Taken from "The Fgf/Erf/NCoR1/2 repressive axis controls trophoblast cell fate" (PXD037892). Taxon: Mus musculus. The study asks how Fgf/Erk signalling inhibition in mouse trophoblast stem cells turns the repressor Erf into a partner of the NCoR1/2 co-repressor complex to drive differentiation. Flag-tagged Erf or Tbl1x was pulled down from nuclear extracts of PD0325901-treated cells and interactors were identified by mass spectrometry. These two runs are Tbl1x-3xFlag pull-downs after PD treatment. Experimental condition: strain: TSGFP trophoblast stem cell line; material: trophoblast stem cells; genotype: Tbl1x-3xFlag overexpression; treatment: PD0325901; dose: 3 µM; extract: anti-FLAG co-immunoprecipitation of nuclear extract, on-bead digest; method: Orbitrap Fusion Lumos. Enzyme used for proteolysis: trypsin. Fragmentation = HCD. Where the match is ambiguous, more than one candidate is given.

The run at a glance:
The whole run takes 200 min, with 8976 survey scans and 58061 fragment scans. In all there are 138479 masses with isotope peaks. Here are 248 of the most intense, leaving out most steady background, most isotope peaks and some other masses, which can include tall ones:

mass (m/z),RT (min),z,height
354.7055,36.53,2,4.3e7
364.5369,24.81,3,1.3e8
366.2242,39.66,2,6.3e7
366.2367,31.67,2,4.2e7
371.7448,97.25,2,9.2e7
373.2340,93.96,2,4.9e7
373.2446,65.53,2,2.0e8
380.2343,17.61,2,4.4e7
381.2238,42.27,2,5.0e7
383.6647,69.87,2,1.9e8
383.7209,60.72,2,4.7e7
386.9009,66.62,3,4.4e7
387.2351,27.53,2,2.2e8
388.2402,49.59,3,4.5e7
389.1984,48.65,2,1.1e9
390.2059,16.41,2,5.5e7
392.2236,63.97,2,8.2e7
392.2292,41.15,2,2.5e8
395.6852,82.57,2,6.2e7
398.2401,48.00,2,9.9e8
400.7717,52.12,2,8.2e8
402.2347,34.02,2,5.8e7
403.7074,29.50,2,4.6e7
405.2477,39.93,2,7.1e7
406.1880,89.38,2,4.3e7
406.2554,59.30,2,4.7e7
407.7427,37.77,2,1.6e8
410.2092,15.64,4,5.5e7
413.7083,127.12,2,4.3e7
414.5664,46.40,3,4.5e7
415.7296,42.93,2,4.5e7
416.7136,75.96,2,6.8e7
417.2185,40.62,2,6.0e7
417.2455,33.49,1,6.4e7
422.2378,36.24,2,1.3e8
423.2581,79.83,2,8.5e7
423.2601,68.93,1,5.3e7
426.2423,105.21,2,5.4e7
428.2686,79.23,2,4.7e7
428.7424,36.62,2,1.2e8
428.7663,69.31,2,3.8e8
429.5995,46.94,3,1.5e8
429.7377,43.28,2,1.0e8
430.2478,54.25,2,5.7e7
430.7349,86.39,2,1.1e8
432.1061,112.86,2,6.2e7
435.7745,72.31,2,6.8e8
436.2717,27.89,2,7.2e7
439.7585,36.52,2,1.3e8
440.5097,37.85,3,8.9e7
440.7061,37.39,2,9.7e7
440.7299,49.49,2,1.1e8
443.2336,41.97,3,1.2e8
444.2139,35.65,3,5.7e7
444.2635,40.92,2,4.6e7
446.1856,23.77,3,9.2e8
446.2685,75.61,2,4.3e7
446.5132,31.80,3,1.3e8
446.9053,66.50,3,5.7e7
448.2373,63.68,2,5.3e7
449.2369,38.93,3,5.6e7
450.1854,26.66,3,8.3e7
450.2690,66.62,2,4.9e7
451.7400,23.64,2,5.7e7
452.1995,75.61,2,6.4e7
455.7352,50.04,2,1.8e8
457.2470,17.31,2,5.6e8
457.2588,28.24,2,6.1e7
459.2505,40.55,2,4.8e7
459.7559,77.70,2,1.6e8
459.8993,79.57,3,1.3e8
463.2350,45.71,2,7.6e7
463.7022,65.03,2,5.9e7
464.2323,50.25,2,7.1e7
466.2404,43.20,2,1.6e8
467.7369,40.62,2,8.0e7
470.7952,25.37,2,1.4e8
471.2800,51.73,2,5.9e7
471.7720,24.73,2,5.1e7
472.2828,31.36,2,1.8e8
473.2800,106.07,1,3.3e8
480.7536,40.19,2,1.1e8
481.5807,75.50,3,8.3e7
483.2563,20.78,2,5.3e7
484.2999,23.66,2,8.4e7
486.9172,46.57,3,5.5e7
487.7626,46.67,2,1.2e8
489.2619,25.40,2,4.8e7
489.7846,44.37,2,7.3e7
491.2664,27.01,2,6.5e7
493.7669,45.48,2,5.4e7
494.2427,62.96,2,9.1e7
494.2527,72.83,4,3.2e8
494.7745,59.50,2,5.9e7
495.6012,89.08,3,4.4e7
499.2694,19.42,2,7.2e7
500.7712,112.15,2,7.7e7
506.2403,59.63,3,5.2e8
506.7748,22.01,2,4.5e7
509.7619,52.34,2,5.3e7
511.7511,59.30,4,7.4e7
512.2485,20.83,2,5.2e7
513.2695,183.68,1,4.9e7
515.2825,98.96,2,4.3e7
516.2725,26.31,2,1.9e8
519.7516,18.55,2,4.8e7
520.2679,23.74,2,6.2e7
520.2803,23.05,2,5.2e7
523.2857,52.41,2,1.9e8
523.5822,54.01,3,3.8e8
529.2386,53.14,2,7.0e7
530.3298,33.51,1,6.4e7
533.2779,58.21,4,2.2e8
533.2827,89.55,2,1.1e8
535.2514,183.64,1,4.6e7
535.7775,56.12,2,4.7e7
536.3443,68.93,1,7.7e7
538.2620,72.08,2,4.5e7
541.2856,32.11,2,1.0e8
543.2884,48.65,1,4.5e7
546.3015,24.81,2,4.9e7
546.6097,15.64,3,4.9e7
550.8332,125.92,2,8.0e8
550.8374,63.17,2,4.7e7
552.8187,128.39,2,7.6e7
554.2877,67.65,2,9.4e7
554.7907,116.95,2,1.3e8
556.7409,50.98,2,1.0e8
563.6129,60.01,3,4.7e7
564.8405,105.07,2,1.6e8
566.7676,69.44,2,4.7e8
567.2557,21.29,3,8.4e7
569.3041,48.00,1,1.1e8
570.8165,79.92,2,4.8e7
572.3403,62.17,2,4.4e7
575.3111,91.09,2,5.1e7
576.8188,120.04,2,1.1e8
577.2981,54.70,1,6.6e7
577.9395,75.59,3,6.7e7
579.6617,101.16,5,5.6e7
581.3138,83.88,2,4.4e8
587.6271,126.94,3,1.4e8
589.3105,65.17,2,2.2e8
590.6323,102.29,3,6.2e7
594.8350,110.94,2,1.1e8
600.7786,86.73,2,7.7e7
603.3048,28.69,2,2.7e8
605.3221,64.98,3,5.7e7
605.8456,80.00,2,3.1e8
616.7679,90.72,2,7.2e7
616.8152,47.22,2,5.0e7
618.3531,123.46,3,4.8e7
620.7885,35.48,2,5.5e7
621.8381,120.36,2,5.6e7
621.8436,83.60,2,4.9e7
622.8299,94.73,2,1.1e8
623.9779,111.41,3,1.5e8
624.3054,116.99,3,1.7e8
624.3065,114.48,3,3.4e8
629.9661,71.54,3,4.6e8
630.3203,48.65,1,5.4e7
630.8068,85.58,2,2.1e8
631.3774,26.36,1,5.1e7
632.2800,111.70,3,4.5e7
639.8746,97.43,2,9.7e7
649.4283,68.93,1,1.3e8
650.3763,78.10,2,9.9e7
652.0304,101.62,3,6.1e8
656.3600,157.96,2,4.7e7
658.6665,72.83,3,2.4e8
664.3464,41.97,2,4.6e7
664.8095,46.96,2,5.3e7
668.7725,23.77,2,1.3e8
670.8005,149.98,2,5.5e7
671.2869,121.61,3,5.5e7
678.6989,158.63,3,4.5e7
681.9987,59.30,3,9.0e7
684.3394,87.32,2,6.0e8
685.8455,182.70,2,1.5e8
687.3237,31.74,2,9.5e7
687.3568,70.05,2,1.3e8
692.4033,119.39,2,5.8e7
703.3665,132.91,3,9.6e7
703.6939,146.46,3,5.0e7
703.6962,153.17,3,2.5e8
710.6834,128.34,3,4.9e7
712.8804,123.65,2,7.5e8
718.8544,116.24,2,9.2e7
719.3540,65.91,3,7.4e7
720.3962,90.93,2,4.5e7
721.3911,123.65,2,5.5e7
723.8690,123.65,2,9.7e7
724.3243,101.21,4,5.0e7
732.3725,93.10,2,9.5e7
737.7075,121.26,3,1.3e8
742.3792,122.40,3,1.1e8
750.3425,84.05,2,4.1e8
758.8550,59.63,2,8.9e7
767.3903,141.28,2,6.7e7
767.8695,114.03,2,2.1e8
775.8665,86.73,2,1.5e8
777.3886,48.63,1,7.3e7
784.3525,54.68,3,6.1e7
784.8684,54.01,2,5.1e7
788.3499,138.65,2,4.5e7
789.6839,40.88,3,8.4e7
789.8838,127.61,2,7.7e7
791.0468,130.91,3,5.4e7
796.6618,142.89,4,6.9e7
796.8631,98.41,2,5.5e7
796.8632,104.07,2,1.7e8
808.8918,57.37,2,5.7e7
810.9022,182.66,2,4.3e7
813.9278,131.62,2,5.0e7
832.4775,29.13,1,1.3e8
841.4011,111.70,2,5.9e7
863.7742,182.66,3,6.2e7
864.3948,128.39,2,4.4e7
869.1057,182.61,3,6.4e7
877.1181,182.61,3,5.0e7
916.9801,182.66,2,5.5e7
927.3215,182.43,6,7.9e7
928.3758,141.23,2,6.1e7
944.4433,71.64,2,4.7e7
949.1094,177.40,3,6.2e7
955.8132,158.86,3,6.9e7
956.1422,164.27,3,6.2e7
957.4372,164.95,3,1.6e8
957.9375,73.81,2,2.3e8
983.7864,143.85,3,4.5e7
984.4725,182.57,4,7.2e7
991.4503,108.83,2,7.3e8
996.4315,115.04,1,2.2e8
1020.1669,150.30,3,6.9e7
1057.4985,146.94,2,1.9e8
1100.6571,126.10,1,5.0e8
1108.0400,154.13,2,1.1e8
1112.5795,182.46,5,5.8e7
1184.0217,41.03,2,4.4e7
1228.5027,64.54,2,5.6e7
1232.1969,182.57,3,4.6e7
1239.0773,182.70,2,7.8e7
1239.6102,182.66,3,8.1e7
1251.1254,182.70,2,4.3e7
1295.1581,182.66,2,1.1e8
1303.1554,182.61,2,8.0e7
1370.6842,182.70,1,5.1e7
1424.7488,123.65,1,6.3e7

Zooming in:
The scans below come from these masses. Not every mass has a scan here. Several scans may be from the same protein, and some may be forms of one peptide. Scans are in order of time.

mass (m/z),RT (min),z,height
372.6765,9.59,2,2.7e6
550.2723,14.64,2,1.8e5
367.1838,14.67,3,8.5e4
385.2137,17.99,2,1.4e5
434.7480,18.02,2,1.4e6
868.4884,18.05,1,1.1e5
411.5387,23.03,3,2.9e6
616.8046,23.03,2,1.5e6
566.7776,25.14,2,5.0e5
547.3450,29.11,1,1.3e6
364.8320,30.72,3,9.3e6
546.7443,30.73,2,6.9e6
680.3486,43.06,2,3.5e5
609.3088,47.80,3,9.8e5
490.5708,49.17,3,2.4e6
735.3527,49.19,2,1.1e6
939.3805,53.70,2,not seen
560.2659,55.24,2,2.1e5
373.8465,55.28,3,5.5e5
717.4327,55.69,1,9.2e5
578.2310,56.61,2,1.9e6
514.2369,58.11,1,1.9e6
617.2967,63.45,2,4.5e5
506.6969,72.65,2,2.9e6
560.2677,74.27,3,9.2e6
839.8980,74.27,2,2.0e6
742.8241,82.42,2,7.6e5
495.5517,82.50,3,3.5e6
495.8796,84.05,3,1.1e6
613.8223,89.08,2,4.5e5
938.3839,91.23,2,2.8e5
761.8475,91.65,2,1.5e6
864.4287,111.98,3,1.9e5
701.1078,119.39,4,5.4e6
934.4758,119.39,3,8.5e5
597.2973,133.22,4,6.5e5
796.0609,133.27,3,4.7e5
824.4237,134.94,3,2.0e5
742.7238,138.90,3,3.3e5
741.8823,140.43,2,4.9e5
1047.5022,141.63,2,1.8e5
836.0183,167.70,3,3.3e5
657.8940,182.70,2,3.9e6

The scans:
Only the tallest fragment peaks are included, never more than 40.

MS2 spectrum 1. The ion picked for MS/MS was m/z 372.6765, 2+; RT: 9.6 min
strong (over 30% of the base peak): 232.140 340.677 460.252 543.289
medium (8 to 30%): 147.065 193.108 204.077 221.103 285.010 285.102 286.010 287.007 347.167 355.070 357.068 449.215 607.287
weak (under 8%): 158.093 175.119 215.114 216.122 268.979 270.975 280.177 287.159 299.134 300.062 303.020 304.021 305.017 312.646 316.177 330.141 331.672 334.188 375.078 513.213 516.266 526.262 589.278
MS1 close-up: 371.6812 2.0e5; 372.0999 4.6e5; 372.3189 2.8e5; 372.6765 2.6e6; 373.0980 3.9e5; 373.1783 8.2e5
Identified fragments: no ion series assigned
Putative IDs: unknown

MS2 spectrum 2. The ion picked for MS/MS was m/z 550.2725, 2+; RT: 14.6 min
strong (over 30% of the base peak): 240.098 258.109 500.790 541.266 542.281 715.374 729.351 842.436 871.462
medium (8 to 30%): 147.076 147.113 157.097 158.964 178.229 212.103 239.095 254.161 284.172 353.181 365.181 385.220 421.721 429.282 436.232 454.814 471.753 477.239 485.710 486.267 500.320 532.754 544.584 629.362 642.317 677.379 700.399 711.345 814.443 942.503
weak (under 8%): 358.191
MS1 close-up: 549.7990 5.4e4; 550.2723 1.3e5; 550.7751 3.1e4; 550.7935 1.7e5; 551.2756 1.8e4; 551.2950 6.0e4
Identified fragments: 729.351 [y(6)] | 541.266 [precursor-H2O++] | 842.436 [y(7)] | 240.098 [b(2)-H2O] | 258.109 [b(2)] | 642.317 [y(5)] | 147.113 [y(1)] | 385.220 [y(3)] | 353.181 [b(3)-H2O] | 365.181 [y(6)++] | 421.721 [y(7)++] | 284.172 [y(2)] | 711.345 [y(6)-H2O] | 477.239 [y(8)-NH3++]
Putative IDs:
  EQLSEQTHK (0.99)
Probable co-eluting peptide: GVAGNAEAPGKK [z=2] - 157.097 [b(2)] | 429.282 [y(4)] | 500.320 [y(5)] | 629.362 [y(6)] | 700.399 [y(7)] | 814.443 [y(8)] | 871.462 [y(9)] | 942.503 [y(10)]

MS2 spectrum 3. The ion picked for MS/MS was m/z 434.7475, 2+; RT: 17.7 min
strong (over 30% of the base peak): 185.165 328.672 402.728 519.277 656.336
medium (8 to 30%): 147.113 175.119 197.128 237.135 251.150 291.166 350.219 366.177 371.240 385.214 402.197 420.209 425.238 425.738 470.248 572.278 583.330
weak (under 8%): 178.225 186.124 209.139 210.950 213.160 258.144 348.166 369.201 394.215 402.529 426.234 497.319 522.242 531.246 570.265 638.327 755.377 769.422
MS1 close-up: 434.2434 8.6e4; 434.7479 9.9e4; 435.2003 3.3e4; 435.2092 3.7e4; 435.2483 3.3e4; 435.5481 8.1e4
Identified fragments: 328.672 [y(6)++] | 656.336 [y(6)] | 185.165 [a(2)] | 519.277 [y(5)] | 385.214 [y(7)++] | 350.219 [b(3)] | 425.738 [precursor-H2O++] | 147.113 [y(1)] | 420.209 [y(4)] | 291.166 [y(3)] | 402.197 [y(4)-H2O] | 237.135 [int. HV] | 366.177 [int. HVE] | 251.150 [int. IH] | 769.422 [y(7)] | 213.160 [b(2)] | 426.234 [precursor-NH3++] | 348.166 [int. HVE-H2O] | 186.124 [y(2)-H2O] | 638.327 [y(6)-H2O] | 209.139 [int. HV-CO]
Putative IDs:
  VIHVESGK (0.99)

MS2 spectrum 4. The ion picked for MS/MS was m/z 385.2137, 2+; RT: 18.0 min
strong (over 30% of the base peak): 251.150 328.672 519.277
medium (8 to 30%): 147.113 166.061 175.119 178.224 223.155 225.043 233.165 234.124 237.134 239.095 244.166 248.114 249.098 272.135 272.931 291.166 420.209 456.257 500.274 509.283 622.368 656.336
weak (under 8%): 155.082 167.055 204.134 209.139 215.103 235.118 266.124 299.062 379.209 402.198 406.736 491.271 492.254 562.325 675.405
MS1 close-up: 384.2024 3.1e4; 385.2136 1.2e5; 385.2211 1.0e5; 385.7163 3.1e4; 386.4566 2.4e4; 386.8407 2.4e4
Compared with scan 3, the neutral mass is about 99.07 Da lighter. The two peak together, so the shorter may have broken off the longer in the ion source. The peaks in common include that scan's y(1), y(3), y(4), y(5), y(6) and y(6)++. Shifted by that mass: scan 3's b(3) to 251.150 (b(2) here).
Identified fragments: 328.672 [y(6)++] | 519.277 [y(5)] | 251.150 [b(2)] | 291.166 [y(3)] | 147.113 [y(1)] | 420.209 [y(4)] | 656.336 [y(6)] | 223.155 [a(2)] | 237.134 [int. HV] | 402.198 [y(4)-H2O] | 209.139 [int. HV-CO] | 204.134 [y(2)]
Putative IDs:
  IHVESGK (0.99)

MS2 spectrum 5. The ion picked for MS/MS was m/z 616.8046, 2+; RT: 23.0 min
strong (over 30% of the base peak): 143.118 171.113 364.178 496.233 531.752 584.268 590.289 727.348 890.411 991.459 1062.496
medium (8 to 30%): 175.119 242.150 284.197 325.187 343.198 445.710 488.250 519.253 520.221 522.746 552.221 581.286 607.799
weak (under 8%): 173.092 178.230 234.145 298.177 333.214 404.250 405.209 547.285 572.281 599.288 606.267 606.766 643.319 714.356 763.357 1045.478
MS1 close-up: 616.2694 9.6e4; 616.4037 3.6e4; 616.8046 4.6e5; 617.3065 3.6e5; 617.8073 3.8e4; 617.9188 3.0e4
Identified fragments: 727.348 [y(6)] | 531.752 [y(9)++] | 1062.496 [y(9)] | 890.411 [y(7)] | 590.289 [y(5)] | 171.113 [b(2)] | 991.459 [y(8)] | 364.178 [y(6)++] | 496.233 [y(8)++] | 143.118 [a(2)] | 607.799 [precursor-H2O++] | 242.150 [b(3)] | 445.710 [y(7)++] | 581.286 [y(10)++] | 325.187 [b(4)-H2O] | 519.253 [y(4)] | 343.198 [b(4)] | 175.119 [y(1)] | 522.746 [y(9)-H2O++] | 488.250 [b(5)-H2O] | 643.319 [b(6)] | 405.209 [y(3)] | 1045.478 [y(9)-NH3] | 173.092 [int. AT] | 714.356 [b(7)] | 572.281 [y(5)-H2O]
Putative IDs:
  AVATYHANTER (0.99)

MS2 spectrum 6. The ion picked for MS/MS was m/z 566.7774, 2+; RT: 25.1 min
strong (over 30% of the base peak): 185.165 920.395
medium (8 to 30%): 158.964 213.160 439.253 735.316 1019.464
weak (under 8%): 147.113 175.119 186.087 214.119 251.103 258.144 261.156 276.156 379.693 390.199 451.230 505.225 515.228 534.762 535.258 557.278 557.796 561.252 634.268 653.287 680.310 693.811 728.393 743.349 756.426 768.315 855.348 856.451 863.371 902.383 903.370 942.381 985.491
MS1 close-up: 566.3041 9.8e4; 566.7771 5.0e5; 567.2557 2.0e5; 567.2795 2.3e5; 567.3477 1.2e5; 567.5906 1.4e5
Identified fragments: 920.395 [y(8)] | 185.165 [a(2)] | 213.160 [b(2)] | 735.316 [y(6)] | 1019.464 [y(9)] | 147.113 [y(1)] | 903.370 [y(8)-NH3] | 505.225 [y(4)] | 634.268 [y(5)] | 261.156 [y(2)] | 902.383 [y(8)-H2O] | 863.371 [y(7)] | 390.199 [y(3)] | 186.087 [int. GQ]
Putative IDs:
  LVGQTEDENK (0.99)

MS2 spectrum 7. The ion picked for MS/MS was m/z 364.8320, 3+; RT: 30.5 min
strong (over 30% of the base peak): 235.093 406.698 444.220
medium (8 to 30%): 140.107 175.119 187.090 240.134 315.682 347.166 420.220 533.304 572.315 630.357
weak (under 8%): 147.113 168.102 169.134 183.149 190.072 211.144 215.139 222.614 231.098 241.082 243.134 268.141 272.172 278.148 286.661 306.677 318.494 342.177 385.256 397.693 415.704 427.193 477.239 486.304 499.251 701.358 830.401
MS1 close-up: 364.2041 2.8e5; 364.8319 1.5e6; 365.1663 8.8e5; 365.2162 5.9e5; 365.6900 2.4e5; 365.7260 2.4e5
Identified fragments: 444.220 [y(4)] | 235.093 [a(2)] | 406.698 [y(7)-H2O++] | 175.119 [y(1)] | 572.315 [y(5)] | 347.166 [y(3)] | 286.661 [y(5)++] | 701.358 [y(6)] | 222.614 [y(4)++] | 427.193 [y(4)-NH3] | 415.704 [y(7)++] | 342.177 [y(6)-H2O++] | 830.401 [y(7)] | 215.139 [int. LE-CO] | 278.148 [y(5)-NH3++] | 243.134 [int. LE]
Putative IDs:
  C(mmts)LEEKPGDR (0.99)

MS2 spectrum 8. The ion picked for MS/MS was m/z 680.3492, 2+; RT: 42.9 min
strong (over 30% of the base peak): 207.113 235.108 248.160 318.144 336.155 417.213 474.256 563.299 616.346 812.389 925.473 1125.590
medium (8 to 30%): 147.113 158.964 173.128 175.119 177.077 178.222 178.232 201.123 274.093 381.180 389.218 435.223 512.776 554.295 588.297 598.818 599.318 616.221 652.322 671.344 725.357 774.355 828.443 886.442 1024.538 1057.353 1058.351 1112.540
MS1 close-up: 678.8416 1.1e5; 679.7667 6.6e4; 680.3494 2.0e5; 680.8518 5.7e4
Identified fragments: 812.389 [y(7)] | 925.473 [y(8)] | 563.299 [y(10)++] | 474.256 [y(4)] | 235.108 [b(2)] | 336.155 [b(3)] | 248.160 [y(2)] | 417.213 [b(4)-H2O] | 1125.590 [y(10)] | 318.144 [b(3)-H2O] | 207.113 [a(2)] | 1024.538 [y(9)] | 671.344 [precursor-H2O++] | 725.357 [y(6)] | 588.297 [y(5)] | 147.113 [y(1)] | 599.318 [y(11)++ 13C] | 598.818 [y(11)++] | 1112.540 [b(10)] | 512.776 [y(9)++] | 435.223 [b(4)] | 886.442 [b(8)] | 201.123 [int. TV] | 173.128 [int. TV-CO] | 554.295 [y(10)-H2O++]
Putative IDs:
  YATVISHNPETK (0.99)

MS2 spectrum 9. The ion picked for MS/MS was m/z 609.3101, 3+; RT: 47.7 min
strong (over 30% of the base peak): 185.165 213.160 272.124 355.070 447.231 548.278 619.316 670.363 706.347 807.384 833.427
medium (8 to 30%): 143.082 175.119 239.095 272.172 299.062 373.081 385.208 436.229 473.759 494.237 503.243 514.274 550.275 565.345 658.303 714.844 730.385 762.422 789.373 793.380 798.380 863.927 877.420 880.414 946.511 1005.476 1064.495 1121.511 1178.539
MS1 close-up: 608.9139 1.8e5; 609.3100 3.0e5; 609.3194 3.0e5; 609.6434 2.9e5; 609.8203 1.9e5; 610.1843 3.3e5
Identified fragments: no ion series assigned
Putative IDs: no peptide assigned

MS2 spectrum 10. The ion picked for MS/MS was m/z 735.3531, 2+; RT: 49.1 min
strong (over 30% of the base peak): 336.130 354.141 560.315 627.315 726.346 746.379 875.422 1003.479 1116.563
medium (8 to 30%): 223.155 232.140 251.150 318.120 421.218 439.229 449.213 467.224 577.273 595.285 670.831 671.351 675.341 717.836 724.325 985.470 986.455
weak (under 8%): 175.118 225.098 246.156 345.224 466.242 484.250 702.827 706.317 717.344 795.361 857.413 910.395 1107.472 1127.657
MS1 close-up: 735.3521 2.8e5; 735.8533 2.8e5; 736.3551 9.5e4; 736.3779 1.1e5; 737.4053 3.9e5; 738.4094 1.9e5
Identified fragments: 1003.479 [y(9)] | 1116.563 [y(10)] | 354.141 [b(3)] | 875.422 [y(8)] | 336.130 [b(3)-H2O] | 627.315 [y(11)++] | 726.346 [precursor-H2O++] | 560.315 [y(5)] | 746.379 [y(7)] | 986.455 [y(9)-NH3] | 467.224 [b(4)] | 251.150 [int. HL] | 675.341 [y(6)] | 670.831 [y(12)++] | 985.470 [y(9)-H2O] | 449.213 [b(4)-H2O] | 595.285 [b(5)] | 232.140 [y(2)] | 223.155 [int. HL-CO] | 577.273 [b(5)-H2O] | 724.325 [b(6)] | 439.229 [a(4)] | 910.395 [b(8)] | 225.098 [int. SH] | 345.224 [y(3)] | 706.317 [b(6)-H2O] | 175.118 [y(1)] | 857.413 [y(8)-H2O] | 795.361 [b(7)] | 466.242 [int. SHLQ] | 1107.472 [b(10)-H2O]
Putative IDs:
  ESHLQEADSQIGR (0.99)

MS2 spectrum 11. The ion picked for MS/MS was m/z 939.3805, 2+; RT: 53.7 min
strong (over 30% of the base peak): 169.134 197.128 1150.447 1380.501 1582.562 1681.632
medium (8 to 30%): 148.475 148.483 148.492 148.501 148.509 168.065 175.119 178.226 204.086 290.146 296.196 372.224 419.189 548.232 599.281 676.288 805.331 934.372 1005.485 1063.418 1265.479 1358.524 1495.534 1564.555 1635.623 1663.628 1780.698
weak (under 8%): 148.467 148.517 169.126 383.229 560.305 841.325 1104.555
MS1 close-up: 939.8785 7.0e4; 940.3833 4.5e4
Identified fragments: 1582.562 [y(13)] | 197.128 [b(2)] | 1681.632 [y(14)] | 169.134 [a(2)] | 1150.447 [y(9)] | 1380.501 [y(11)] | 1265.479 [y(10)] | 934.372 [y(7)] | 1495.534 [y(12)] | 296.196 [b(3)] | 1063.418 [y(8)] | 175.119 [y(1)] | 805.331 [y(6)] | 1780.698 [y(15)] | 419.189 [y(3)] | 290.146 [y(2)] | 676.288 [y(5)] | 1564.555 [y(13)-H2O] | 1663.628 [y(14)-H2O] | 548.232 [y(4)] | 383.229 [b(4)] | 841.325 [y(14)++]
Putative IDs:
  PVVSDDDSEEEQEEDR (0.99)

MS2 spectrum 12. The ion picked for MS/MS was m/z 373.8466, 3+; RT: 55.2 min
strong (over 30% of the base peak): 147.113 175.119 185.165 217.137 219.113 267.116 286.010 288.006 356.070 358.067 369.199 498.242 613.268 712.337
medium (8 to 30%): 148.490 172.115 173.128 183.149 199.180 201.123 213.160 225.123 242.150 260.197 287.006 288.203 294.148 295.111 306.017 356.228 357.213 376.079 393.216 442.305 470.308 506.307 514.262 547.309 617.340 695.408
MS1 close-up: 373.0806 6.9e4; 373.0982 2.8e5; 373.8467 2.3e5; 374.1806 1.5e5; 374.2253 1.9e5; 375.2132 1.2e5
Identified fragments: 613.268 [y(5)] | 712.337 [y(6)] | 498.242 [y(4)] | 267.116 [a(2)] | 175.119 [y(1)] | 369.199 [y(3)] | 295.111 [b(2)]
Putative IDs:
  YMIVDEGHR (0.99)

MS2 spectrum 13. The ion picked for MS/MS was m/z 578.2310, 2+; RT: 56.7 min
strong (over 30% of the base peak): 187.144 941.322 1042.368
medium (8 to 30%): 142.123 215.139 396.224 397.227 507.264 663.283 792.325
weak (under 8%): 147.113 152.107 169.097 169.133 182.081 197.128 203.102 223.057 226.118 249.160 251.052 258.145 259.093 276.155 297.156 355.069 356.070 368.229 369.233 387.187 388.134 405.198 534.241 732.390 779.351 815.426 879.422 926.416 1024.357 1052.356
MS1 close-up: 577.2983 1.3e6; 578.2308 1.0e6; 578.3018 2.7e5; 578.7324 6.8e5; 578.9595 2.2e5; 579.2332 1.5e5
Identified fragments: 941.322 [y(7)] | 1042.368 [y(8)] | 187.144 [a(2)] | 215.139 [b(2)] | 792.325 [y(6)] | 663.283 [y(5)] | 197.128 [b(2)-H2O] | 534.241 [y(4)] | 405.198 [y(3)] | 276.155 [y(2)] | 147.113 [y(1)] | 387.187 [y(3)-H2O] | 1024.357 [y(8)-H2O] | 259.093 [int. EE] | 258.145 [y(2)-H2O] | 251.052 [int. TC(mmts)] | 388.134 [int. EEE] | 223.057 [int. TC(mmts)-CO]
Putative IDs:
  LTC(mmts)EEEEEK (0.99)

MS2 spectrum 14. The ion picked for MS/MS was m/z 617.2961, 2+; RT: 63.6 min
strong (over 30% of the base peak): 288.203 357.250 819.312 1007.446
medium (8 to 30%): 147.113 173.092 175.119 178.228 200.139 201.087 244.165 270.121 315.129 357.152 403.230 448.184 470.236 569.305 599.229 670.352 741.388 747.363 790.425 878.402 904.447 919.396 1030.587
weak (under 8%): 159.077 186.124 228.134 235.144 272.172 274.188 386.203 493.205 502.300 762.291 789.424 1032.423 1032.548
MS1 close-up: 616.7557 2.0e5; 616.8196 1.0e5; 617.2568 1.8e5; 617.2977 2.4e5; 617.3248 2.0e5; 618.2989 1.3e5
Identified fragments: 741.388 [y(7)] | 670.352 [y(6)] | 357.152 [y(3)] | 470.236 [y(4)] | 270.121 [y(2)] | 904.447 [y(8)] | 569.305 [y(5)] | 493.205 [b(5)] | 159.077 [b(2)]
Putative IDs:
  ASGNYATVISHN (0.99)

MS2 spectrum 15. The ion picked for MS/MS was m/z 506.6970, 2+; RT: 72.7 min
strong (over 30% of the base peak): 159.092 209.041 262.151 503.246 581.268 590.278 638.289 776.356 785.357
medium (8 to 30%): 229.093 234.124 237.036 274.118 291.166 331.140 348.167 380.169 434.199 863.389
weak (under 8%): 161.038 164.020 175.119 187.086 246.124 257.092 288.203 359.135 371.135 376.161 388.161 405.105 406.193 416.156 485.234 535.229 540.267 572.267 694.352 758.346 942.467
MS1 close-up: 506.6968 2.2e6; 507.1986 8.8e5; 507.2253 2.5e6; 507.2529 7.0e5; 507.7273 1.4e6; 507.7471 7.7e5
Identified fragments: 590.278 [y(6)] | 503.246 [y(5)] | 159.092 [immonium W] | 776.356 [y(7)] | 209.041 [a(2)] | 291.166 [y(3)] | 237.036 [b(2)] | 863.389 [y(8)] | 274.118 [int. SW] | 380.169 [y(7)-NH3++] | 405.105 [b(3)-H2O] | 246.124 [int. SW-CO] | 572.267 [y(6)-H2O] | 485.234 [y(5)-H2O] | 758.346 [y(7)-H2O] | 406.193 [y(4)]
Putative IDs:
  C(mmts)SWSPDGSK (0.99)
Probable co-eluting peptide: GGNFGFGDSR [z=2] - 175.119 [y(1)] | 229.093 [b(3)] | 262.151 [y(2)] | 376.161 [b(4)] | 434.199 [y(4)] | 581.268 [y(5)] | 638.289 [y(6)] | 785.357 [y(7)]

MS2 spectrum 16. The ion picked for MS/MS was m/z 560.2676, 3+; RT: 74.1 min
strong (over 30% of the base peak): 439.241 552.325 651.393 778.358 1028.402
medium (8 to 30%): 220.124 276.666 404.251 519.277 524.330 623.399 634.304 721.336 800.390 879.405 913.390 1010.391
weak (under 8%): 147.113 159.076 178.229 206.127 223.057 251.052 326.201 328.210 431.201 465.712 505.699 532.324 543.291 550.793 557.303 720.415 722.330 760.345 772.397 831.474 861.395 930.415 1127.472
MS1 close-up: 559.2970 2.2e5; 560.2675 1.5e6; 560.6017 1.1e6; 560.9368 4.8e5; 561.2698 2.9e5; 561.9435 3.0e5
Identified fragments: 552.325 [b(5)] | 1028.402 [y(10)] | 439.241 [b(4)] | 778.358 [y(8)] | 651.393 [b(6)] | 879.405 [y(9)] | 524.330 [a(5)] | 721.336 [y(7)] | 800.390 [b(7)] | 623.399 [a(6)] | 276.666 [b(5)++] | 1010.391 [y(10)-H2O] | 404.251 [y(4)] | 220.124 [b(4)++] | 519.277 [y(5)] | 634.304 [y(6)] | 326.201 [b(6)++] | 431.201 [y(9)-H2O++] | 147.113 [y(1)] | 223.057 [int. C(mmts)T-CO] | 861.395 [y(9)-H2O] | 772.397 [a(7)] | 760.345 [y(8)-H2O] | 1127.472 [y(11)] | 159.076 [int. TG] | 251.052 [int. C(mmts)T] | 505.699 [y(10)-H2O++]
Putative IDs:
  RGPQLVC(mmts)TGSDDGTVK (0.99)

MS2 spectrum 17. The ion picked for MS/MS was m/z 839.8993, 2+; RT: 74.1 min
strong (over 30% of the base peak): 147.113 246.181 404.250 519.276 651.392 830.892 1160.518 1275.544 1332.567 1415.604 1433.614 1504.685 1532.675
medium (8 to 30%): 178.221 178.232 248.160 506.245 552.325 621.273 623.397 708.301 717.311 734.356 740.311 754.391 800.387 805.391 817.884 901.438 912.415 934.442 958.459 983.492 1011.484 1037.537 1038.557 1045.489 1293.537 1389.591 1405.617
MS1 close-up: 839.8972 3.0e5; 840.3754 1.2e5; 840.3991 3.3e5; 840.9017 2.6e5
The same neutral mass as scan 16, in a different charge state and at about the same time. Shared peaks include that scan's b(5), b(6), b(7), y(1), y(4) and y(5).
Identified fragments: 1275.544 [b(12)] | 1160.518 [b(11)] | 830.892 [precursor-H2O++] | 1433.614 [b(14)] | 404.250 [y(4)] | 147.113 [y(1)] | 651.392 [b(6)] | 246.181 [y(2)] | 519.276 [y(5)] | 1415.604 [b(14)-H2O] | 1532.675 [b(15)] | 1504.685 [y(15)-H2O] | 1332.567 [b(13)] | 1405.617 [a(14)] | 800.387 [b(7)] | 1045.489 [b(10)] | 901.438 [b(8)] | 958.459 [b(9)] | 552.325 [b(5)] | 708.301 [b(14)-H2O++] | 623.397 [a(6)] | 717.311 [b(14)++]
Putative IDs:
  RGPQLVC(mmts)TGSDDGTVK (0.99)

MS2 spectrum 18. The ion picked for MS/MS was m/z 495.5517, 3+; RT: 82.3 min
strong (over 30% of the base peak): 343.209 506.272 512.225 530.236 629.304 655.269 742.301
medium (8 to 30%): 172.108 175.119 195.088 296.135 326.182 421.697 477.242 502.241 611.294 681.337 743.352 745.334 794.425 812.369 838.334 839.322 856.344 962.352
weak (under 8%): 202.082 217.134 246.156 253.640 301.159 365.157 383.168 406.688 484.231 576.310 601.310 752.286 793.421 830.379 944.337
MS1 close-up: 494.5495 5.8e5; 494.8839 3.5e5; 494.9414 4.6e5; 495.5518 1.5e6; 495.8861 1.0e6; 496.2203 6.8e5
Identified fragments: 343.209 [y(3)] | 506.272 [y(4)] | 655.269 [y(5)] | 742.301 [y(6)] | 512.225 [b(5)-H2O] | 530.236 [b(5)] | 629.304 [b(6)] | 856.344 [y(7)] | 175.119 [y(1)] | 195.088 [b(2)] | 611.294 [b(6)-H2O] | 172.108 [y(3)++] | 326.182 [y(3)-NH3] | 838.334 [y(7)-H2O] | 839.322 [y(7)-NH3] | 743.352 [b(7)] | 296.135 [b(3)] | 502.241 [a(5)] | 962.352 [b(9)-NH3] | 812.369 [b(8)-H2O] | 601.310 [a(6)] | 406.688 [b(8)-H2O++] | 830.379 [b(8)] | 383.168 [b(4)] | 365.157 [b(4)-H2O] | 202.082 [int. NS] | 246.156 [y(2)] | 253.640 [y(4)++]
Putative IDs:
  GHTSFVNSC(mmts)YPAR (0.99)

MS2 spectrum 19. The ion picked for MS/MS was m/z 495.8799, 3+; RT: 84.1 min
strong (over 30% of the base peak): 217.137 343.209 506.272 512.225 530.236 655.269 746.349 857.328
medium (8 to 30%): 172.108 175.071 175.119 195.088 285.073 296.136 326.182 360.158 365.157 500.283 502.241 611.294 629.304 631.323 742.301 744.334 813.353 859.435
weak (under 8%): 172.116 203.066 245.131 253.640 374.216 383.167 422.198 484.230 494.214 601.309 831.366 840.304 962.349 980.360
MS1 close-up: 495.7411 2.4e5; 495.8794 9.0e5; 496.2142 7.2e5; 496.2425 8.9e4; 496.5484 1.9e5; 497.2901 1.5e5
Against scan 18, this peptide measures about 0.98 Da heavier. Shared peaks include scan 18's b(6), y(1), y(3), y(3)++, y(4), y(4)++, y(5) and y(6). Shifted by that mass: that scan's b(7) to 744.334, b(8) to 831.366, y(7) to 857.328.
Identified fragments: 343.209 [y(3)] | 655.269 [y(5)] | 857.328 [y(7)] | 506.272 [y(4)] | 512.225 [b(5)-H2O] | 530.236 [b(5)] | 629.304 [b(6)] | 742.301 [y(6)] | 175.119 [y(1)] | 195.088 [b(2)] | 172.108 [y(3)++] | 326.182 [y(3)-NH3] | 502.241 [a(5)] | 296.136 [b(3)] | 611.294 [b(6)-H2O] | 813.353 [b(8)-H2O] | 744.334 [b(7)] | 365.157 [b(4)-H2O] | 175.071 [int. N(deam)S-CO] | 383.167 [b(4)] | 962.349 [b(9)-H2O] | 601.309 [a(6)] | 980.360 [b(9)] | 831.366 [b(8)] | 253.640 [y(4)++] | 203.066 [int. N(deam)S] | 840.304 [y(7)-NH3]
Putative IDs:
  GHTSFVN(deam)SC(mmts)YPAR (0.99)

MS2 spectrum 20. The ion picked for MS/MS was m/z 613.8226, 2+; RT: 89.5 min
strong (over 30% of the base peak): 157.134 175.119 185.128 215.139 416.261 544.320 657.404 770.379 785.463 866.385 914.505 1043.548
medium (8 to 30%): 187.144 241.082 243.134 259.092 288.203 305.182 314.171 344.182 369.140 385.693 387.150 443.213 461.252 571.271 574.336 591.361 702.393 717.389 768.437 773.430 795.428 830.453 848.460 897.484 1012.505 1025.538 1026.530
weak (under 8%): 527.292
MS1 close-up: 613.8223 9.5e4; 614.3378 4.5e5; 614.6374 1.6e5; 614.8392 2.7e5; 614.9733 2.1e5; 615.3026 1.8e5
Identified fragments: 770.379 [y(8)] | 215.139 [b(2)] | 175.119 [y(1)] | 344.182 [b(3)] | 187.144 [a(2)] | 385.693 [y(8)++] | 1012.505 [y(10)] | 795.428 [b(8)]
Putative IDs:
  TLELPGPSEAGR (0.90)
Probable co-eluting peptide: EIVHIQAGQC(mmts)GNQIGTK [z=3] - 243.134 [b(2)] | 305.182 [y(3)] | 717.389 [y(7)] | 848.460 [b(8)] | 866.385 [y(8)]

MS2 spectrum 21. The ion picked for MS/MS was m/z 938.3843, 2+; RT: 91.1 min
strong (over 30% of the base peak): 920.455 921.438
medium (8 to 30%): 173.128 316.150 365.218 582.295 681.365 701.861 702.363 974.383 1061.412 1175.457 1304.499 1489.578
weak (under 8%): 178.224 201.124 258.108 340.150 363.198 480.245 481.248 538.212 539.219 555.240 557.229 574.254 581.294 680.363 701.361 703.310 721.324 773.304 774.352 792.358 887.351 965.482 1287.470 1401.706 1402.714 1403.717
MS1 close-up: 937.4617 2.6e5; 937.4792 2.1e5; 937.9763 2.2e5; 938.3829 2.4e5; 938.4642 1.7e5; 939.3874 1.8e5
Identified fragments: 1304.499 [y(11)] | 1175.457 [y(10)] | 316.150 [b(3)] | 1061.412 [y(9)] | 1489.578 [y(13)] | 974.383 [y(8)] | 173.128 [a(2)] | 201.124 [b(2)] | 555.240 [b(6)-NH3] | 363.198 [y(3)] | 887.351 [y(7)] | 773.304 [y(6)] | 1287.470 [y(11)-NH3]
Putative IDs:
  SLDAGQENSSNC(mmts)NFTSR (0.99)

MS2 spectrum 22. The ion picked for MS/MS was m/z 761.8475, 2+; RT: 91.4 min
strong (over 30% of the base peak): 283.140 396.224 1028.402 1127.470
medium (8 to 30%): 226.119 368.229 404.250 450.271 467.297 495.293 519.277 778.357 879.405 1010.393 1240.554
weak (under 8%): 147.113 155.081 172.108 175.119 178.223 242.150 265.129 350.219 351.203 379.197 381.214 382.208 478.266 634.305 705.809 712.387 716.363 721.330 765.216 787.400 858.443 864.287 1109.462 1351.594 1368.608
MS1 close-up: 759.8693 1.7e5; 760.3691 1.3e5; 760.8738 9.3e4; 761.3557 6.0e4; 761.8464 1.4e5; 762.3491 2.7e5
Compared with scan 16, this peptide measures about 156.10 Da lighter. Recurring here: scan 16's y(4), y(5), y(6), y(7), y(8), y(9), y(10) and y(11). Shifted by that mass: that scan's b(4) to 283.140 (b(3) here), b(5) to 396.224 (b(4) here), b(6) to 495.293 (b(5) here).
Identified fragments: 1028.402 [y(10)] | 1127.470 [y(11)] | 283.140 [b(3)] | 396.224 [b(4)] | 1240.554 [y(12)] | 778.357 [y(8)] | 879.405 [y(9)] | 368.229 [a(4)] | 404.250 [y(4)] | 467.297 [a(5)] | 226.119 [int. PQ] | 495.293 [b(5)] | 519.277 [y(5)] | 1010.393 [y(10)-H2O] | 155.081 [b(2)] | 721.330 [y(7)] | 1351.594 [y(13)-NH3] | 147.113 [y(1)] | 1368.608 [y(13)] | 265.129 [b(3)-H2O] | 478.266 [b(5)-NH3] | 1109.462 [y(11)-H2O] | 379.197 [b(4)-NH3] | 634.305 [y(6)] | 242.150 [int. QL]
Putative IDs:
  GPQLVC(mmts)TGSDDGTVK (0.99)

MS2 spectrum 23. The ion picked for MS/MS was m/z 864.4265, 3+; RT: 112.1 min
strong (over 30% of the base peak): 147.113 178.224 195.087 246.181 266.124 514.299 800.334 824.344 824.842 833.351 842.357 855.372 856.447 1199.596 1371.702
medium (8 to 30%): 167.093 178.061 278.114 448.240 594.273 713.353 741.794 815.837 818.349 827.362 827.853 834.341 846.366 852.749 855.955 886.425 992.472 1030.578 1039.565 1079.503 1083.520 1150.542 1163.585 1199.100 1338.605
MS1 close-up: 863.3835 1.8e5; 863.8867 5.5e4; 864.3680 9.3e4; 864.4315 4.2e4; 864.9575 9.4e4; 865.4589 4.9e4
Identified fragments: 195.087 [b(2)] | 1371.702 [y(13)] | 1199.596 [y(23)++ 13C] | 147.113 [y(1)] | 266.124 [b(3)] | 1199.100 [y(23)++] | 167.093 [a(2)] | 1083.520 [b(11)] | 1030.578 [y(10)] | 594.273 [y(6)] | 886.425 [b(17)++] | 1163.585 [y(22)++]
Putative IDs:
  GHAGSINEVAFHPDEPIILSASSDK (0.90)

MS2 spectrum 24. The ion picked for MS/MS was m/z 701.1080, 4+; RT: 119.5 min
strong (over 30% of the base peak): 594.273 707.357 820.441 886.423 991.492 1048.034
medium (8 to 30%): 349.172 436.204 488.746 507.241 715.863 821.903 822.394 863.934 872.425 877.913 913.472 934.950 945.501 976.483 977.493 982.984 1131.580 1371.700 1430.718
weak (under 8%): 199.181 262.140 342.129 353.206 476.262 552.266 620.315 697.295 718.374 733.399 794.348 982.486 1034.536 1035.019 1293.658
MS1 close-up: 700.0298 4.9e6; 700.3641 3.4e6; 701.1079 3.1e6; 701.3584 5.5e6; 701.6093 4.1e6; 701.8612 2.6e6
Compared with scan 23, the neutral mass is about 210.15 Da heavier. The peaks in common include scan 23's y(6) and y(13). Shifted by that mass, divided by the ion's charge: scan 23's b(3) to 476.262 (b(5) here), b(11) to 1293.658 (b(13) here), b(17)++ to 991.492 (b(19)++ here).
Identified fragments: 886.423 [b(17)++] | 594.273 [y(6)] | 991.492 [b(19)++] | 707.357 [y(7)] | 820.441 [y(8)] | 1048.034 [b(20)++] | 934.950 [b(18)++] | 507.241 [y(5)] | 436.204 [y(4)] | 1371.700 [y(13)] | 1430.718 [b(14)] | 488.746 [b(10)++] | 821.903 [b(16)++] | 976.483 [b(10)] | 982.984 [b(19)-NH3++] | 877.913 [b(17)-NH3++] | 863.934 [y(16)++] | 913.472 [y(17)++] | 349.172 [y(3)] | 715.863 [b(14)++] | 1293.658 [b(13)] | 620.315 [b(7)] | 733.399 [b(8)] | 476.262 [b(5)] | 262.140 [y(2)] | 552.266 [int. PDEPI] | 1035.019 [y(19)++] | 342.129 [int. PDE] | 982.486 [b(19)-H2O++]
Putative IDs:
  LPGHAGSINEVAFHPDEPIILSASSDK (0.99)

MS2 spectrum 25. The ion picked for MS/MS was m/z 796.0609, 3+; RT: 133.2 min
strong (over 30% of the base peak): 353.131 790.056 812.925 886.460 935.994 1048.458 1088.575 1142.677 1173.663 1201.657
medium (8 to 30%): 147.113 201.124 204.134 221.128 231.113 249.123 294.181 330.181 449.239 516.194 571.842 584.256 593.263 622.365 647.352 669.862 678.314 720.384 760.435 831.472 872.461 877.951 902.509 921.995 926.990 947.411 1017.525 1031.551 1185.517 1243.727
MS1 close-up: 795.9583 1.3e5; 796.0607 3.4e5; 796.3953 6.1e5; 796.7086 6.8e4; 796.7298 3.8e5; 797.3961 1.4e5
Identified fragments: 886.460 [b(16)++] | 1201.657 [b(11)] | 812.925 [b(15)++] | 1088.575 [b(10)] | 935.994 [b(17)++] | 1173.663 [a(11)] | 790.056 [precursor-H2O+++] | 353.131 [y(3)] | 1048.458 [y(9)] | 516.194 [y(4)] | 1185.517 [y(10)] | 947.411 [y(8)] | 593.263 [y(10)++] | 204.134 [y(2)] | 1031.551 [b(9)] | 669.862 [b(12)++] | 1017.525 [b(18)++] | 720.384 [b(13)++] | 831.472 [b(7)] | 147.113 [y(1)] | 647.352 [b(5)] | 902.509 [b(8)] | 584.256 [y(10)-H2O++] | 760.435 [b(6)] | 678.314 [y(12)++] | 877.951 [b(16)-NH3++] | 926.990 [b(17)-H2O++]
Putative IDs:
  RTELFIAAEGIHTGQFVYC(mmts)GK (0.99)

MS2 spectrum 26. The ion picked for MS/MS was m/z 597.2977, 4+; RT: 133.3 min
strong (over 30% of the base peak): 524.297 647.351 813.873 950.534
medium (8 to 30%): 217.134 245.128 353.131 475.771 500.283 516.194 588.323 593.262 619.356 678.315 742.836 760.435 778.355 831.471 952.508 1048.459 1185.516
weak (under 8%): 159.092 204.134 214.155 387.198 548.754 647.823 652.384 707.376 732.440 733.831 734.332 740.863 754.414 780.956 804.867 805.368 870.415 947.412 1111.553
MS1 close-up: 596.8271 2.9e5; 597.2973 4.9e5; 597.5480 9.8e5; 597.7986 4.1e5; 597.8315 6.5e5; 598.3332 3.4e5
Same neutral mass as scan 25, at another charge and at about the same time. Shared peaks include scan 25's y(2), y(3), y(4), y(8), y(9), y(10), y(10)++ and y(12)++.
Identified fragments: 647.351 [b(5)] | 813.873 [y(15)++] | 500.283 [b(4)] | 760.435 [b(6)] | 778.355 [y(14)++] | 516.194 [y(4)] | 742.836 [y(13)++] | 619.356 [a(5)] | 1048.459 [y(9)] | 353.131 [y(3)] | 831.471 [b(7)] | 593.262 [y(10)++] | 678.315 [y(12)++] | 1185.516 [y(10)] | 947.412 [y(8)] | 732.440 [a(6)] | 734.332 [y(13)-H2O++ 13C] | 733.831 [y(13)-H2O++] | 387.198 [b(3)] | 870.415 [y(16)++] | 805.368 [y(15)-H2O++ 13C] | 204.134 [y(2)] | 804.867 [y(15)-H2O++]
Putative IDs:
  RTELFIAAEGIHTGQFVYC(mmts)GK (0.99)

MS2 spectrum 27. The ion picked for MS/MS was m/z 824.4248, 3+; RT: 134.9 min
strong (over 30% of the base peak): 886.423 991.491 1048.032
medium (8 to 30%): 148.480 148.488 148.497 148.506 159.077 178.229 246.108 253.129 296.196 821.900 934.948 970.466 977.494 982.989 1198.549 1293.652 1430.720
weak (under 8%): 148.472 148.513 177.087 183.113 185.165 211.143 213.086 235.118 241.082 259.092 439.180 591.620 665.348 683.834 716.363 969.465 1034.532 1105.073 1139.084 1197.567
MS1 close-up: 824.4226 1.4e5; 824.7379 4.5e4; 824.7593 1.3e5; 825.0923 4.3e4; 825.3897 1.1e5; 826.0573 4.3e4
Against scan 24, this peptide measures about 330.15 Da lighter. The peaks in common include that scan's b(13), b(14), b(16)++, b(17)++, b(18)++, b(19)++ and b(20)++. Moved by the same mass: scan 24's y(5) to 177.087 (y(2) here).
Identified fragments: 991.491 [b(19)++] | 886.423 [b(17)++] | 1048.032 [b(20)++] | 934.948 [b(18)++] | 159.077 [y(2)-H2O] | 1430.720 [b(14)] | 246.108 [y(3)-H2O] | 821.900 [b(16)++] | 1293.652 [b(13)] | 1139.084 [b(22)-H2O++] | 213.086 [int. PD] | 211.143 [b(2)] | 235.118 [int. HP] | 177.087 [y(2)] | 665.348 [int. PDEPII] | 439.180 [int. PDEP]
Putative IDs:
  LPGHAGSINEVAFHPDEPIILSAS (0.90)

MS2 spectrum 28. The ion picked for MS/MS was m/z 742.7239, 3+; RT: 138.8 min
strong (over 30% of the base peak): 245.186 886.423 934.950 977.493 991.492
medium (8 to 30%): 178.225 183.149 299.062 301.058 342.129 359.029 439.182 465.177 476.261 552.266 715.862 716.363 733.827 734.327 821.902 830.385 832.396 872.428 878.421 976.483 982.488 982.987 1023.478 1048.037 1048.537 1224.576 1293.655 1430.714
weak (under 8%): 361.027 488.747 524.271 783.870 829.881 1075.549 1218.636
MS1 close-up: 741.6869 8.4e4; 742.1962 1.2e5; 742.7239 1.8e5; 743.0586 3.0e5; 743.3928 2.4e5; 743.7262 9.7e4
Relative to scan 27, this peptide measures about 245.10 Da lighter. Shared peaks include scan 27's b(13), b(14), b(16)++, b(17)++, b(18)++, b(19)++ and b(20)++.
Identified fragments: 991.492 [b(19)++] | 886.423 [b(17)++] | 934.950 [b(18)++] | 245.186 [y(2)] | 1430.714 [b(14)] | 821.902 [b(16)++] | 1048.537 [b(20)++ 13C] | 1293.655 [b(13)] | 982.987 [b(19)-NH3++] | 552.266 [int. PDEPI] | 439.182 [int. PDEP] | 342.129 [int. PDE] | 716.363 [b(14)++ 13C] | 476.261 [b(5)] | 982.488 [b(19)-H2O++] | 715.862 [b(14)++] | 976.483 [b(10)] | 183.149 [a(2)] | 1048.037 [b(20)++] | 1075.549 [b(11)] | 488.747 [b(10)++]
Putative IDs:
  LPGHAGSINEVAFHPDEPIIL (0.99)

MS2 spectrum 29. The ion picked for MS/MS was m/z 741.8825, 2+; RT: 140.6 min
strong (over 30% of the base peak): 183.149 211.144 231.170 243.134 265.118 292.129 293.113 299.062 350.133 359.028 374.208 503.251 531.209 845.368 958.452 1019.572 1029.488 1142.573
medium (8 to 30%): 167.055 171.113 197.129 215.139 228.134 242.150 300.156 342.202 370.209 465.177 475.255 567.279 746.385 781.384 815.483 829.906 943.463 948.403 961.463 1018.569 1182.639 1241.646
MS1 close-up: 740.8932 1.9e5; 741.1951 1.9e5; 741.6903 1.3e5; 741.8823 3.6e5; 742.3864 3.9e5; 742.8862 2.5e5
Identified fragments: 231.170 [y(2)] | 242.150 [b(3)] | 943.463 [b(9)-H2O] | 342.202 [y(3)-NH3] | 370.209 [b(4)] | 746.385 [b(7)]
Putative IDs:
  AAVQTFQNTYQVL (0.90)

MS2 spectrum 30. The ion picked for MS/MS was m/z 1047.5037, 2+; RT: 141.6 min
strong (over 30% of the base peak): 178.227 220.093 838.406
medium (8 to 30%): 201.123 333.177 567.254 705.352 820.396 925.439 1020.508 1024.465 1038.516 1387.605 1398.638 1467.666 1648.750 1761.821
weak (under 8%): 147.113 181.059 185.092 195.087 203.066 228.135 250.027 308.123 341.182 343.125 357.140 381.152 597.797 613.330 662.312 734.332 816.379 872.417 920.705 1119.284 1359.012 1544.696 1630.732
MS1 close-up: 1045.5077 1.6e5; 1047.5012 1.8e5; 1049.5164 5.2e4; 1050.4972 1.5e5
Identified fragments: 838.406 [b(9)] | 220.093 [y(2)] | 925.439 [b(10)] | 567.254 [b(6)] | 1038.516 [b(11)] | 1467.666 [b(16)-H2O] | 1020.508 [b(11)-H2O] | 333.177 [y(3)] | 1761.821 [b(18)] | 1398.638 [b(15)] | 1648.750 [b(17)] | 201.123 [int. VT] | 820.396 [b(9)-H2O] | 872.417 [b(18)-H2O++] | 1630.732 [b(17)-H2O] | 597.797 [b(13)-H2O++] | 381.152 [b(4)] | 662.312 [b(14)-H2O++] | 203.066 [y(2)-NH3] | 195.087 [b(2)] | 734.332 [b(16)-H2O++] | 308.123 [int. GSY]
Putative IDs:
  GHADSVTGLSLSSEGSYLLSN (0.99)

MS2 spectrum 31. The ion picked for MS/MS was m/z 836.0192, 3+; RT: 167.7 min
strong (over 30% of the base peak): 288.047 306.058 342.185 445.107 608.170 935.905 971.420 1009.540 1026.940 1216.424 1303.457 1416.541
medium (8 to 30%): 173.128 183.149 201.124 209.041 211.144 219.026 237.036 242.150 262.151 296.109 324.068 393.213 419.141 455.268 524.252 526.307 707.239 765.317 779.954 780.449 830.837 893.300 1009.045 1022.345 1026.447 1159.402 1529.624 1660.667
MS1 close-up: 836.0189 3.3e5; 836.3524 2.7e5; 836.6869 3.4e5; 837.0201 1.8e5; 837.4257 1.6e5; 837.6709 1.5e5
Identified fragments: 306.058 [b(3)-H2O] | 1303.457 [y(11)] | 935.905 [y(16)++] | 1416.541 [y(12)] | 1216.424 [y(10)] | 971.420 [y(17)++] | 342.185 [int. PIM] | 1026.940 [y(18)-NH3++] | 445.107 [y(3)] | 608.170 [y(4)] | 1529.624 [y(13)] | 183.149 [int. PI-CO] | 211.144 [int. PI] | 455.268 [int. PIML] | 1660.667 [y(14)] | 324.068 [b(3)] | 173.128 [int. SL-CO] | 830.837 [y(14)++] | 1022.345 [y(8)] | 219.026 [b(2)-H2O] | 893.300 [y(7)] | 1159.402 [y(9)] | 209.041 [a(2)] | 419.141 [b(4)-H2O] | 296.109 [y(2)] | 237.036 [b(2)] | 242.150 [int. LQ] | 707.239 [y(5)] | 1026.447 [y(18)-H2O++] | 201.124 [int. SL] | 765.317 [y(13)++]
Putative IDs:
  C(mmts)SSLQAPIMLLSGHEGEVYC(mmts)C(mmts)K (0.99)

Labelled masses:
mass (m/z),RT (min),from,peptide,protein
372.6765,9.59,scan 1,no label,-
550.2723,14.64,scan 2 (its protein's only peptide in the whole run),EQLSEQTHK,Uaca (rests on one peptide)
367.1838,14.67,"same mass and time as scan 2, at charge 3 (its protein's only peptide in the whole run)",EQLSEQTHK,Uaca (rests on one peptide)
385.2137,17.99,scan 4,IHVESGK,Smarca4
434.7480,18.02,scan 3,VIHVESGK,Smarca4
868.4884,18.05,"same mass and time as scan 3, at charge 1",VIHVESGK,Smarca4
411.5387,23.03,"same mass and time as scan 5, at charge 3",AVATYHANTER,Smarca4
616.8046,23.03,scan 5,AVATYHANTER,Smarca4
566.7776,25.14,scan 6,LVGQTEDENK,Zbtb44
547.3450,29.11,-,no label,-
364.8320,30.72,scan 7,C(mmts)LEEKPGDR,Rpl8
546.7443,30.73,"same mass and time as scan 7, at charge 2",C(mmts)LEEKPGDR,Rpl8
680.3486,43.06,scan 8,YATVISHNPETK,Rpl8
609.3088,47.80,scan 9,no label,-
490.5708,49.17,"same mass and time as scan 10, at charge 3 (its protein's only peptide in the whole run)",ESHLQEADSQIGR,Arhgap42 (rests on one peptide)
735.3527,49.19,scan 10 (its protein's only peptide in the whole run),ESHLQEADSQIGR,Arhgap42 (rests on one peptide)
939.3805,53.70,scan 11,PVVSDDDSEEEQEEDR,Smarca4
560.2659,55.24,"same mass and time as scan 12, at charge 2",YMIVDEGHR,Smarca4 (or a close relative)
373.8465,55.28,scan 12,YMIVDEGHR,Smarca4 (or a close relative)
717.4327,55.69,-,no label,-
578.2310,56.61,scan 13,LTC(mmts)EEEEEK,Smarca4 (or a close relative)
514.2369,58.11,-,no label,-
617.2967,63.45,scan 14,ASGNYATVISHN,Rpl8
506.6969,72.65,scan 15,C(mmts)SWSPDGSK,Snrnp40
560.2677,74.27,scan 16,RGPQLVC(mmts)TGSDDGTVK,Snrnp40
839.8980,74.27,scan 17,RGPQLVC(mmts)TGSDDGTVK,Snrnp40
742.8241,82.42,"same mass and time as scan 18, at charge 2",GHTSFVNSC(mmts)YPAR,Snrnp40
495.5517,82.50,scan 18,GHTSFVNSC(mmts)YPAR,Snrnp40
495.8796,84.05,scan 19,GHTSFVN(deam)SC(mmts)YPAR,Snrnp40
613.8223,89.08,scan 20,TLELPGPSEAGR,Zbtb44
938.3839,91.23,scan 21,SLDAGQENSSNC(mmts)NFTSR,Zbtb44
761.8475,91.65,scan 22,GPQLVC(mmts)TGSDDGTVK,Snrnp40
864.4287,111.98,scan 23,GHAGSINEVAFHPDEPIILSASSDK,Snrnp40
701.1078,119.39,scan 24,LPGHAGSINEVAFHPDEPIILSASSDK,Snrnp40
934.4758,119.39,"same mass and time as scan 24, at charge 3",LPGHAGSINEVAFHPDEPIILSASSDK,Snrnp40
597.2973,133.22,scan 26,RTELFIAAEGIHTGQFVYC(mmts)GK,Rpl8
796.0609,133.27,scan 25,RTELFIAAEGIHTGQFVYC(mmts)GK,Rpl8
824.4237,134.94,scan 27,LPGHAGSINEVAFHPDEPIILSAS,Snrnp40
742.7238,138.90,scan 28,LPGHAGSINEVAFHPDEPIIL,Snrnp40
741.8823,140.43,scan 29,AAVQTFQNTYQVL,Snrnp40
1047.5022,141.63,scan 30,GHADSVTGLSLSSEGSYLLSN,Snrnp40
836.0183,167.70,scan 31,C(mmts)SSLQAPIMLLSGHEGEVYC(mmts)C(mmts)K,Snrnp40
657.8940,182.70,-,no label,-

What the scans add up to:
- Scans 3, 4, 5, 11, 12 and 13: 6 peptides of SWI/SNF-related matrix-associated actin-dependent regulator of chromatin subfamily A member 4 (Smarca4, Q3TKT4). These scans cover residues 503-513, 619-626, 877-885, 1324-1332 and 1590-1605 of its 1613 residues. 2 of the peptides could also come from a close relative.
- Scans 6, 20 and 21: 3 peptides of Zinc finger and BTB domain-containing protein 44 (Zbtb44, Q8R0A2). These scans cover residues 60-69, 140-156 and 253-264 of its 453 residues.
- Scans 7, 8, 14, 25 and 26: 4 peptides of Large ribosomal subunit protein uL2 (Rpl8, P62918). These scans cover residues 72-92, 115-123 and 129-144 of its 257 residues.
- Scans 15, 16, 17, 18, 19, 22, 23, 24, 27, 28, 29, 30 and 31: 11 peptides of U5 small nuclear ribonucleoprotein 40 kDa protein (Snrnp40, Q6PE01). These scans cover residues 53-74, 150-178, 186-198, 234-254, 292-300 and 324-350 of its 358 residues.